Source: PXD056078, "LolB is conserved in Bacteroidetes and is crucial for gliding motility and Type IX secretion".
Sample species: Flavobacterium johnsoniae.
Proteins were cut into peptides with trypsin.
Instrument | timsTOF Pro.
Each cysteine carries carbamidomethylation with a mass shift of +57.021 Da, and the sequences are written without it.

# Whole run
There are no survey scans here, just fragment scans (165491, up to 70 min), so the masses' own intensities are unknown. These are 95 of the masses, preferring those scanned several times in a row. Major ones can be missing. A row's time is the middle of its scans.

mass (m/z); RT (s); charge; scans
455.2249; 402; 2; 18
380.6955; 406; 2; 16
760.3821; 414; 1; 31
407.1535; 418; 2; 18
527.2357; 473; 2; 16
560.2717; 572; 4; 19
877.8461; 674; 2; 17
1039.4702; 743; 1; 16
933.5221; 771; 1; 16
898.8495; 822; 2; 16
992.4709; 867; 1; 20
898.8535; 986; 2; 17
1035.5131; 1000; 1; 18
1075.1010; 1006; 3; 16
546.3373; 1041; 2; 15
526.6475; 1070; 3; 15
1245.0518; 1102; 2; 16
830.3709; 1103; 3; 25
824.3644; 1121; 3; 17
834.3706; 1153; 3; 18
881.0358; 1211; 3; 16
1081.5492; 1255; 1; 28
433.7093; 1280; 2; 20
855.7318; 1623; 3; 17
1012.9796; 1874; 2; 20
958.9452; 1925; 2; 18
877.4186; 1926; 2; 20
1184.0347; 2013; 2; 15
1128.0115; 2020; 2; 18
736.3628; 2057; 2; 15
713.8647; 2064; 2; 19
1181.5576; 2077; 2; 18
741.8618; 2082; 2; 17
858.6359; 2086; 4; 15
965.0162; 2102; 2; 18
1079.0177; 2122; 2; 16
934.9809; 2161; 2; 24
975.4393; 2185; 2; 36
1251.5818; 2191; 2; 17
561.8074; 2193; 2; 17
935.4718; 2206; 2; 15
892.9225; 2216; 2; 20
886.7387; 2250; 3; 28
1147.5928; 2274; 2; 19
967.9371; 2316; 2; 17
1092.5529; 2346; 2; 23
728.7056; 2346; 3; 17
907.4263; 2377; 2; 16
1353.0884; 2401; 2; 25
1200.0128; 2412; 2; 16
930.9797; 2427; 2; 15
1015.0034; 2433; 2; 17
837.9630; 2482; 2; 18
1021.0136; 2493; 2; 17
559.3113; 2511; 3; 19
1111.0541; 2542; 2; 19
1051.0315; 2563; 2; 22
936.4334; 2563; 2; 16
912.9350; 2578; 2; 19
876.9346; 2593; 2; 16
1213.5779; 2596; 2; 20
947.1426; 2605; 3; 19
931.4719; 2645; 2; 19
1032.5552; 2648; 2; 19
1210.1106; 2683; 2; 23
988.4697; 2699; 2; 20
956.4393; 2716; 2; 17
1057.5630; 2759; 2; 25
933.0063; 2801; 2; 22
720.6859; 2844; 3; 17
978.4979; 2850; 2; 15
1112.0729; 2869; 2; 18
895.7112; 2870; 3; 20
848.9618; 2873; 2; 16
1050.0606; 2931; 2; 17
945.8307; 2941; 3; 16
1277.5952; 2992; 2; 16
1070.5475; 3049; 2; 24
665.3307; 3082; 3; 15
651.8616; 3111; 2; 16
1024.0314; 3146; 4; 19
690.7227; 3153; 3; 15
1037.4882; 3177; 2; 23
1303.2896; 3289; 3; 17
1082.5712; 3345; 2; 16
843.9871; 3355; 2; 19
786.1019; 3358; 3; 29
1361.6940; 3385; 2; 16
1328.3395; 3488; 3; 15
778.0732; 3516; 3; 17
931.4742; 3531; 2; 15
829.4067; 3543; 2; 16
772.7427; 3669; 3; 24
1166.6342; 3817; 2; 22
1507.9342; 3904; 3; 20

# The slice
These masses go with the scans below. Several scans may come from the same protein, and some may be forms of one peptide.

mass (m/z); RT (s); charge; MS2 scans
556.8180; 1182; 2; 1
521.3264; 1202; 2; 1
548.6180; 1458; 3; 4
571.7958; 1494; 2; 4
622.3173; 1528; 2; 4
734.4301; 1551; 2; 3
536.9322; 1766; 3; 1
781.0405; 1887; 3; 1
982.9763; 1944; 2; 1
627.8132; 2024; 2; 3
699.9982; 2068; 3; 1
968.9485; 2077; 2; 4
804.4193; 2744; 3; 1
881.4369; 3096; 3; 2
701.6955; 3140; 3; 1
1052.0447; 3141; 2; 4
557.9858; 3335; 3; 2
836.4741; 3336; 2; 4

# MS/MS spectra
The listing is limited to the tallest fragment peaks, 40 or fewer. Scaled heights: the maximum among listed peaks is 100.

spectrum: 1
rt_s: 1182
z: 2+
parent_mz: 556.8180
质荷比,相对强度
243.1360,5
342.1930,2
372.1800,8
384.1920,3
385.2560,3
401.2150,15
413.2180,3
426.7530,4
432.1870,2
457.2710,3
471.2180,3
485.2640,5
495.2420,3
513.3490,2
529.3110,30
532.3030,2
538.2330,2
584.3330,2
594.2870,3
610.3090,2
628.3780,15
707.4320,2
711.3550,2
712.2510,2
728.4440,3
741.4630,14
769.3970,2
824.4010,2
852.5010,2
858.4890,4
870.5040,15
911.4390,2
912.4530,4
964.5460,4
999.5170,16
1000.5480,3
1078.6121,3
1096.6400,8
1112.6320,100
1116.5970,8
Annotation:
401.2150,y3
529.3110,y4
628.3780,y5
741.4630,y6
870.5040,y7
243.1360,b2
372.1800,b3
485.2640,b4
584.3330,b5
384.1920,y3-NH3
852.5010,y7-H2O
426.7530,y7-H2O^2
1112.6320,precursor
Call: LEELVKPER
Assignment confidence: confident, 99%

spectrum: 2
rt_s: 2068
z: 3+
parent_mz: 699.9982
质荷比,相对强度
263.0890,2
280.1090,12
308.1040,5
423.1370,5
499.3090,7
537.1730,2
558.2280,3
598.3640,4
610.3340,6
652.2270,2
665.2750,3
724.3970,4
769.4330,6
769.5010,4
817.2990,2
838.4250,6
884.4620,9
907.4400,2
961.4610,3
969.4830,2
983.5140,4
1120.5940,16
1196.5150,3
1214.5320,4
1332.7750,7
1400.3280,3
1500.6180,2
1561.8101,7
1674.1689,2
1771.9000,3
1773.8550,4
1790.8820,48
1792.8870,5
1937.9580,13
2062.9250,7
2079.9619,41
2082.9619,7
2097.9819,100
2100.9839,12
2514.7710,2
Annotation:
598.3640,y5
769.4330,y7
884.4620,y8
983.5140,y9
1120.5940,y10
610.3340,y11^2
1561.8101,y14
838.4250,y15^2
1790.8820,y16
1937.9580,y17
969.4830,y17^2
308.1040,b2
423.1370,b3
537.1730,b4
558.2280,b9^2
1214.5320,b10
665.2750,b11^2
1500.6180,b13
1773.8550,y16-NH3
1196.5150,b10-H2O
280.1090,a2
2097.9819,precursor
Call: CFDNDNIVHVDGNVNPIR
Assignment confidence: confident, 99%

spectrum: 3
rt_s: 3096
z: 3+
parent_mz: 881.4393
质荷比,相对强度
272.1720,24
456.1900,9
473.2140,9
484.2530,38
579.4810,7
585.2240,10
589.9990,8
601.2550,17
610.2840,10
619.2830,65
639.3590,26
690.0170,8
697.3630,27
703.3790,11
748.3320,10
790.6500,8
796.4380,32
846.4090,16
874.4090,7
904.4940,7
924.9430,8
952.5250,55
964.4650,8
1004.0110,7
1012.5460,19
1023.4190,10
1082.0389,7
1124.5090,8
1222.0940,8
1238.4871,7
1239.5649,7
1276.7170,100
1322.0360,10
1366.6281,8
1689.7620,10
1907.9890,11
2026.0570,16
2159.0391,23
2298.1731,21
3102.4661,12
Annotation:
272.1720,y2
484.2530,y4
697.3630,y6
796.4380,y7
952.5250,y9
1276.7170,y12
703.3790,y13^2
1222.0940,y22^2
619.2830,b6
1023.4190,b9
1366.6281,b12
2159.0391,b20
1004.0110,y18-NH3^2
748.3320,internal PFCTIE
Call: AQSANFPFCTIEPNIGVVNVPDPR
Assignment confidence: probable, 90%

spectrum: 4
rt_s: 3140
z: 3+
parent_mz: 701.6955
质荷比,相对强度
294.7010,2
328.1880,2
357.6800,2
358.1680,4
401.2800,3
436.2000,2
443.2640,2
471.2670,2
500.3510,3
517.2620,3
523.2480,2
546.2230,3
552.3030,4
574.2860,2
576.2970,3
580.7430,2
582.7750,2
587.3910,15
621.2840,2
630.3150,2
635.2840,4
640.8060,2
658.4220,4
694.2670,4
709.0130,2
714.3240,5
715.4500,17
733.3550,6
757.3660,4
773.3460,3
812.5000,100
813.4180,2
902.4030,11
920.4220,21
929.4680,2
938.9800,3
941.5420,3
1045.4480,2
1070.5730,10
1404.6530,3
Annotation:
401.2800,y3
500.3510,y4
587.3910,y5
658.4220,y6
715.4500,y7
812.5000,y8
941.5420,y9
471.2670,y9^2
1070.5730,y10
920.4220,b8
929.4680,y17-H2O^2
902.4030,b8-H2O
Call: QVFLEDMGLEEPGASVLIR
Assignment confidence: confident, 99%

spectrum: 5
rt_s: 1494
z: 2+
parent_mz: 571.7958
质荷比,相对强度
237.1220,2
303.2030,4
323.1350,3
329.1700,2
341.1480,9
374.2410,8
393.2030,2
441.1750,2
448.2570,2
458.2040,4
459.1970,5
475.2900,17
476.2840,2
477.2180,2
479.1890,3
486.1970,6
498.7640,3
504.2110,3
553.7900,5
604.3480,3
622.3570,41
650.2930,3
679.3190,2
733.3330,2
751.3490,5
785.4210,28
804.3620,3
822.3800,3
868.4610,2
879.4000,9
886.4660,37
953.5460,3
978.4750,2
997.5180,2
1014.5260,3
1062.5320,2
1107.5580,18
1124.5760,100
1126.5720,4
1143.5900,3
Annotation:
303.2030,y3
374.2410,y4
475.2900,y5
622.3570,y6
785.4210,y7
886.4660,y8
1014.5260,y9
604.3480,y6-H2O
868.4610,y8-H2O
498.7640,y9-H2O^2
341.1480,b3-NH3
504.2110,b4-NH3
650.2930,b5-H2O
751.3490,b6-H2O
822.3800,b7-H2O
879.4000,b8-H2O
978.4750,b9-H2O
Call: QQTYFTAGVK
Assignment confidence: confident, 99%

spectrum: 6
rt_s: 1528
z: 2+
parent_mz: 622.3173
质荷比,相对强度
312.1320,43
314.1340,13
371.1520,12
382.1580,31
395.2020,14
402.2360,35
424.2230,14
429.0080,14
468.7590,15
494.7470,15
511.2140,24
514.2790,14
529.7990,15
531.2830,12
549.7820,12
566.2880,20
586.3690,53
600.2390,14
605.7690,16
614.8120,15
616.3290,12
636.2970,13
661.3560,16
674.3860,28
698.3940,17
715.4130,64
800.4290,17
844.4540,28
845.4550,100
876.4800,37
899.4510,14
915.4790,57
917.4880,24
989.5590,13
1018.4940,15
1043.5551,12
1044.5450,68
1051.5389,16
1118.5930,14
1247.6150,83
Annotation:
586.3690,y5
715.4130,y6
844.4540,y7
1043.5551,y9
511.2140,b5-H2O
Call: EAQAEEALLNR
Assignment confidence: confident, 99%

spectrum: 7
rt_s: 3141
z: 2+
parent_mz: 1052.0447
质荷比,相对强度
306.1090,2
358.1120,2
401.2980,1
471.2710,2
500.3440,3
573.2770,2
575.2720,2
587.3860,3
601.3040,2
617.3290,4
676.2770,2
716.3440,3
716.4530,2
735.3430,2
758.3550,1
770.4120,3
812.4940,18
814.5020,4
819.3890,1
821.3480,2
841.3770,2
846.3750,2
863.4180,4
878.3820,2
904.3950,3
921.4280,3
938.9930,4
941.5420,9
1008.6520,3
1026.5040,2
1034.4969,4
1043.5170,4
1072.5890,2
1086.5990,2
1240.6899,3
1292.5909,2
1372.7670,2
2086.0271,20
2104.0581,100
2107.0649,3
Same neutral mass as scan 4, in a different charge state and at about the same time. Shared peaks include scan 4's y5, y8, y9 and y9^2.
Annotation:
587.3860,y5
812.4940,y8
941.5420,y9
471.2710,y9^2
1240.6899,y12
617.3290,b5
846.3750,b7-NH3
1043.5170,precursor-NH3^2
Call: QVFLEDMGLEEPGASVLIR
Assignment confidence: probable, 90%

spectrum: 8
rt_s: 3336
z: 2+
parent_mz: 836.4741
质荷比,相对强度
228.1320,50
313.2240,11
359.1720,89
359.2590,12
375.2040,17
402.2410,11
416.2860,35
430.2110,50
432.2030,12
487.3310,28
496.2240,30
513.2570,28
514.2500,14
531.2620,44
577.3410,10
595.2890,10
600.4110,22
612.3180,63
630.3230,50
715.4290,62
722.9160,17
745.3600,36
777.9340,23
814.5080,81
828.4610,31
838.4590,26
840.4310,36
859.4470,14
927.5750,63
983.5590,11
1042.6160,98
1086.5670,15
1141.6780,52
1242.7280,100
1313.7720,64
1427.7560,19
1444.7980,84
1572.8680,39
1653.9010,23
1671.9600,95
Annotation:
359.2590,y3
416.2860,y4
487.3310,y5
600.4110,y6
715.4290,y7
814.5080,y8
927.5750,y9
1042.6160,y10
1141.6780,y11
1242.7280,y12
1313.7720,y13
1444.7980,y14
722.9160,y14^2
1572.8680,y15
228.1320,b2
359.1720,b3
430.2110,b4
531.2620,b5
630.3230,b6
745.3600,b7
1427.7560,y14-NH3
777.9340,y15-H2O^2
513.2570,b5-H2O
612.3180,b6-H2O
840.4310,b8-H2O
Call: VQMATVDIVDIAGLVK
Assignment confidence: confident, 99%

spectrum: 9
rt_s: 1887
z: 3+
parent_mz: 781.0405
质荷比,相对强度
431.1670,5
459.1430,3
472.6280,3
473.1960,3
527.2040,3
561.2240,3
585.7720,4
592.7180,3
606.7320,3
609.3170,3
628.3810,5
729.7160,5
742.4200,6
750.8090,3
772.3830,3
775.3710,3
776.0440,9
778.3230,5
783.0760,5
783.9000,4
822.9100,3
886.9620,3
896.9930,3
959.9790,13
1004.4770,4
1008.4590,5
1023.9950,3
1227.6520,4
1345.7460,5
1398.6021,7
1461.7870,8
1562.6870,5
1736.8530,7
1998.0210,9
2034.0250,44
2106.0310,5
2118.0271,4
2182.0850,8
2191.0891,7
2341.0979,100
Annotation:
628.3810,y5
742.4200,y6
959.9790,y17^2
2034.0250,y18
750.8090,b13^2
775.3710,precursor-NH3^3
2341.0979,precursor
459.1430,internal DNDN
Call: CFDNDNIVHVDGNVNPIRDK
Assignment confidence: probable, 90%

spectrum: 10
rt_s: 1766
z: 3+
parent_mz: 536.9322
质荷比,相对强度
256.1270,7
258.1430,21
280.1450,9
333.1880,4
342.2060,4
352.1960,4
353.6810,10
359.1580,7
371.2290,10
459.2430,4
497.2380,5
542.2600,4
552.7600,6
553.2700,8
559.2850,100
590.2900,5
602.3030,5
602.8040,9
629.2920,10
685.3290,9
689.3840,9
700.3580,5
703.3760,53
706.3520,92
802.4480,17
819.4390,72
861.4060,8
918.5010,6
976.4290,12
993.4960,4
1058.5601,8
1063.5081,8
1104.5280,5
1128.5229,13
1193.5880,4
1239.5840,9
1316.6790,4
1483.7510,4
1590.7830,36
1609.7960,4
Annotation:
459.2430,y3
590.2900,y4
861.4060,y7
976.4290,y8
1104.5280,y9
552.7600,y9^2
602.3030,y10^2
1316.6790,y11
Call: EYIVKDGDVMHFR
Assignment confidence: probable, 90%

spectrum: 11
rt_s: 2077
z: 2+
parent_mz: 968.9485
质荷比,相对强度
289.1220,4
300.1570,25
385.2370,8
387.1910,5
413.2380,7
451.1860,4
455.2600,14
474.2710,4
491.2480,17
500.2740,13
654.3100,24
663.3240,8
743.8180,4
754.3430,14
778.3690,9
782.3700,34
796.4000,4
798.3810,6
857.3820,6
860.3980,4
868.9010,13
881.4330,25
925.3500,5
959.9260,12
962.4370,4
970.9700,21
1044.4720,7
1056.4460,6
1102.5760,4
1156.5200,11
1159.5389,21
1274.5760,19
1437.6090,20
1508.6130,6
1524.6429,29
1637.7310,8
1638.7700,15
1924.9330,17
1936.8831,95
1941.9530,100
Annotation:
491.2480,y5
654.3100,y6
782.3700,y7
881.4330,y8
1159.5389,y10
1274.5760,y11
1437.6090,y12
1524.6429,y13
1637.7310,y14
868.9010,y15^2
300.1570,b3
413.2380,b4
500.2740,b5
663.3240,b6
778.3690,b7
1056.4460,b9
860.3980,y15-NH3^2
959.9260,precursor-H2O^2
1936.8831,precursor
Call: AEVISYDDYVQYGSEAK
Assignment confidence: confident, 99%

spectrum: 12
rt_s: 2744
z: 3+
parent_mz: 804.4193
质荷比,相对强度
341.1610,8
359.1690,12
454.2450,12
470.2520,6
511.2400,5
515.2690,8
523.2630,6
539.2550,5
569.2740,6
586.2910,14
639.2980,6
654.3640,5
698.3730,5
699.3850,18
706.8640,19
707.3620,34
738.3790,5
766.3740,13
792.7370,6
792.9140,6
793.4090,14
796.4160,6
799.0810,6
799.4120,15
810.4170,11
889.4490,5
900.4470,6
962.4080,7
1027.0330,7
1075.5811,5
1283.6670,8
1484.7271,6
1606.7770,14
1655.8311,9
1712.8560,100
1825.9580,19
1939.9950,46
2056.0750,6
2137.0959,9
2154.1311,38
Annotation:
639.2980,y5
889.4490,y7
523.2630,y9^2
706.8640,y13^2
792.9140,y15^2
1655.8311,y16
1712.8560,y17
1825.9580,y18
1939.9950,y19
1027.0330,y20^2
2154.1311,y21
359.1690,b3
586.2910,b5
699.3850,b6
2137.0959,y21-NH3
341.1610,b3-H2O
454.2450,b4-H2O
569.2740,b5-NH3
738.3790,b7-H2O
810.4170,b8-NH3
Call: AWTINIGATAPQAAGVIHTDFEK
Assignment confidence: confident, 99%

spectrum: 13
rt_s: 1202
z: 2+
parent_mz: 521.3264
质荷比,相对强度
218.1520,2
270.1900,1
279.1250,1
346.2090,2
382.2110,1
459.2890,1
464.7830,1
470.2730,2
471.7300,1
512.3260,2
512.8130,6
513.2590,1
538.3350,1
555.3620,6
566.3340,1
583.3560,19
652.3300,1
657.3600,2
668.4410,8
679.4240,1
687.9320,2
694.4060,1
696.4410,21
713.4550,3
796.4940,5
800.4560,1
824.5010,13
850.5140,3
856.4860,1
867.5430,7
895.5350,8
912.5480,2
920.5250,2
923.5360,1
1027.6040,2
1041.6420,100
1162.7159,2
Annotation:
218.1520,y2
346.2090,y3
459.2890,y4
464.7830,y8^2
270.1900,b2
470.2730,b4
583.3560,b5
696.4410,b6
824.5010,b7
895.5350,b8
382.2110,b3-NH3
566.3340,b5-NH3
555.3620,a5
867.5430,a8
512.8130,precursor-NH3^2
1041.6420,precursor
Call: IREALLQAK
Assignment confidence: confident, 99%

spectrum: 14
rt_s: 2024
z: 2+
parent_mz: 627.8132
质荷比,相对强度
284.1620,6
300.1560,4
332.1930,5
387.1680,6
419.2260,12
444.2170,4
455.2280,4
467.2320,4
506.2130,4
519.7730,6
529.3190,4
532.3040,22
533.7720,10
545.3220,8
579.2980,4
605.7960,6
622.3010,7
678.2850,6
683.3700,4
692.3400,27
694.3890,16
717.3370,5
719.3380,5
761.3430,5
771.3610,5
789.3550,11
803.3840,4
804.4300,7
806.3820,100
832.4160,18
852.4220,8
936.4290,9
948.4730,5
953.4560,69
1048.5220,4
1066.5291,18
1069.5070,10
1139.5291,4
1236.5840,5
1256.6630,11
Annotation:
332.1930,y3
419.2260,y4
532.3040,y5
692.3400,y6
806.3820,y7
953.4560,y8
1066.5291,y9
533.7720,y9^2
789.3550,y7-NH3
936.4290,y8-NH3
1048.5220,y9-H2O
284.1620,b3-H2O
Call: STLFNCLSNAK
Assignment confidence: confident, 99%

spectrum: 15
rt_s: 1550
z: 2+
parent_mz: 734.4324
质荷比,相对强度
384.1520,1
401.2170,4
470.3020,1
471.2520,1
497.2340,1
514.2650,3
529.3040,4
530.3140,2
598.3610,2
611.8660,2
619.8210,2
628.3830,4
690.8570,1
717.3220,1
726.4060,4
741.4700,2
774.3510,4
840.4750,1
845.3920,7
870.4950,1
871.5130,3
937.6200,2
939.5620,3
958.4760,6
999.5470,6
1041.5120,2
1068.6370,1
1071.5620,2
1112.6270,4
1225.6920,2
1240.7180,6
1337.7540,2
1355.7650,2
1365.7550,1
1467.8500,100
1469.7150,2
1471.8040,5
Compared with scan 1, this peptide measures about 355.23 Da heavier. Recurring here: scan 1's y3, y4, y5, y6 and y7. Shifted by that mass: that scan's b2 to 598.3610 (b5 here), b4 to 840.4750 (b7 here), b5 to 939.5620 (b8 here).
Annotation:
401.2170,y3
529.3040,y4
628.3830,y5
741.4700,y6
870.4950,y7
999.5470,y8
1112.6270,y9
1240.7180,y10
598.3610,b5
840.4750,b7
939.5620,b8
611.8660,y10-H2O^2
1337.7540,y11-NH3
1467.8500,precursor
Call: INKLEELVKPER
Assignment confidence: confident, 99%

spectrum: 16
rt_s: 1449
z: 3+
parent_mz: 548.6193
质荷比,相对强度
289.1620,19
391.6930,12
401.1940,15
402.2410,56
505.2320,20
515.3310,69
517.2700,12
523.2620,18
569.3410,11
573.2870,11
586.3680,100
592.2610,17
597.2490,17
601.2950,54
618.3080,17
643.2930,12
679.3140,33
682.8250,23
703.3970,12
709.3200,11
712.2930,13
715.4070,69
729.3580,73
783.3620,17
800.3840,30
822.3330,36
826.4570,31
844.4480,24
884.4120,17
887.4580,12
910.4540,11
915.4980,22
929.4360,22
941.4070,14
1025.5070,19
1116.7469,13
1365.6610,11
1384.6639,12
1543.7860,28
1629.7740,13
Against scan 6, the neutral mass is about 400.22 Da heavier. The peaks in common include scan 6's y5, y6 and y7.
Annotation:
289.1620,y2
402.2410,y3
515.3310,y4
586.3680,y5
715.4070,y6
844.4480,y7
915.4980,y8
601.2950,b6
729.3580,b7
800.3840,b8
929.4360,b9
569.3410,y5-NH3
826.4570,y7-H2O
783.3620,b8-NH3
391.6930,b8-H2O^2
Call: TGNKEAQAEEALLNR
Assignment confidence: confident, 99%

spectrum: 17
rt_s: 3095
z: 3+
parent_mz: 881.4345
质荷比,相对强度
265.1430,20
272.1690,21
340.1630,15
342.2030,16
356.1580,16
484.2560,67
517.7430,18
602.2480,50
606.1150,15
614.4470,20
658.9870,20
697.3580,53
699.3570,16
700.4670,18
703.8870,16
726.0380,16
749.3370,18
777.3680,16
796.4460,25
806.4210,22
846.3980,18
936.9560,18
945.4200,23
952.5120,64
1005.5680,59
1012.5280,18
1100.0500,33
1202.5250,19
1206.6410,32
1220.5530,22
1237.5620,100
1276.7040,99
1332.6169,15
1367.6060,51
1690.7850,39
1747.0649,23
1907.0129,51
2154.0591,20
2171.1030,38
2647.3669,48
The same precursor as scan 3 and at about the same time. Recurring here: that scan's y2, y4, y6, y7, y9 and y12.
Annotation:
272.1690,y2
484.2560,y4
697.3580,y6
796.4460,y7
952.5120,y9
1276.7040,y12
1012.5280,y18^2
2171.1030,y19
1237.5620,b11
1690.7850,b15
2154.0591,y19-NH3
340.1630,b4-H2O
602.2480,b6-NH3
1220.5530,b11-NH3
Call: AQSANFPFCTIEPNIGVVNVPDPR
Assignment confidence: probable, 90%

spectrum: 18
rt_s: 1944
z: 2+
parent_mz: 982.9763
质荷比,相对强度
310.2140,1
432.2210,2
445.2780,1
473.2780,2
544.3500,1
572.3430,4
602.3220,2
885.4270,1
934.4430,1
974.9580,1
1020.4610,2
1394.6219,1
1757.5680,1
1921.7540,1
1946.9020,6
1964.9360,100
Annotation:
432.2210,y4
602.3220,y6
1020.4610,y10
934.4430,y17^2
310.2140,b3
473.2780,b4
572.3430,b5
544.3500,a5
1964.9360,precursor
Call: PVLYVCNVDESSAVNGNK
Assignment confidence: probable, 90%

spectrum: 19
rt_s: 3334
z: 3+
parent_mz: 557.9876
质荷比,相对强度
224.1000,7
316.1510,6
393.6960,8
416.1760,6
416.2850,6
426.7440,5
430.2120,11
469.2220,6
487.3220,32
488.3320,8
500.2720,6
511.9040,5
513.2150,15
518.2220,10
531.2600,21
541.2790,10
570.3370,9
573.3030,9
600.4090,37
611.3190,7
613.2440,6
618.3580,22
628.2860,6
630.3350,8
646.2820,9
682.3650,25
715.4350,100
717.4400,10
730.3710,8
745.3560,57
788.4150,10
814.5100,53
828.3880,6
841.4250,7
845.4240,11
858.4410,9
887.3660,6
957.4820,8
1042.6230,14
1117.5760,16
The same neutral mass as scan 8, in a different charge state and at about the same time. Recurring here: that scan's b6, b7, y4, y5, y6, y7, y8 and y10.
Annotation:
416.2850,y4
487.3220,y5
600.4090,y6
715.4350,y7
814.5100,y8
1042.6230,y10
430.2120,b4
531.2600,b5
630.3350,b6
745.3560,b7
858.4410,b8
316.1510,internal TVD
Call: VQMATVDIVDIAGLVK
Assignment confidence: confident, 99%

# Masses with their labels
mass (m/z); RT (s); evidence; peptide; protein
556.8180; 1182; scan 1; LEELVKPER; ychF
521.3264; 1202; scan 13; IREALLQAK; ychF
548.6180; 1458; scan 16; TGNKEAQAEEALLNR; ychF
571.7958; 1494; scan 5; QQTYFTAGVK; ychF
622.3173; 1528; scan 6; EAQAEEALLNR; ychF
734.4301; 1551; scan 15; INKLEELVKPER; ychF
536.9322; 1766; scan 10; EYIVKDGDVMHFR; ychF
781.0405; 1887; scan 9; CFDNDNIVHVDGNVNPIRDK; ychF
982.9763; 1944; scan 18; PVLYVCNVDESSAVNGNK; ychF
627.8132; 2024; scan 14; STLFNCLSNAK; ychF
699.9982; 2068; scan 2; CFDNDNIVHVDGNVNPIR; ychF
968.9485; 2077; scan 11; AEVISYDDYVQYGSEAK; ychF
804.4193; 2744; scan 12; AWTINIGATAPQAAGVIHTDFEK; ychF
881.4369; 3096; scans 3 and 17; AQSANFPFCTIEPNIGVVNVPDPR; ychF
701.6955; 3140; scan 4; QVFLEDMGLEEPGASVLIR; ychF
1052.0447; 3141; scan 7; QVFLEDMGLEEPGASVLIR; ychF
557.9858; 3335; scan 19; VQMATVDIVDIAGLVK; ychF
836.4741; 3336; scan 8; VQMATVDIVDIAGLVK; ychF

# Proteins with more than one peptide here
- Scans 1, 2, 3, 4, 5, 6, 7, 8, 9, 10, 11, 12, 13, 14, 15, 16, 17, 18 and 19: 16 peptides of Ribosome-binding ATPase YchF (ychF, A5FH20). These scans cover residues 14-76, 104-123, 151-174, 200-217, 254-272, 280-289, 293-315, 320-336 and 349-361 of its 364 residues.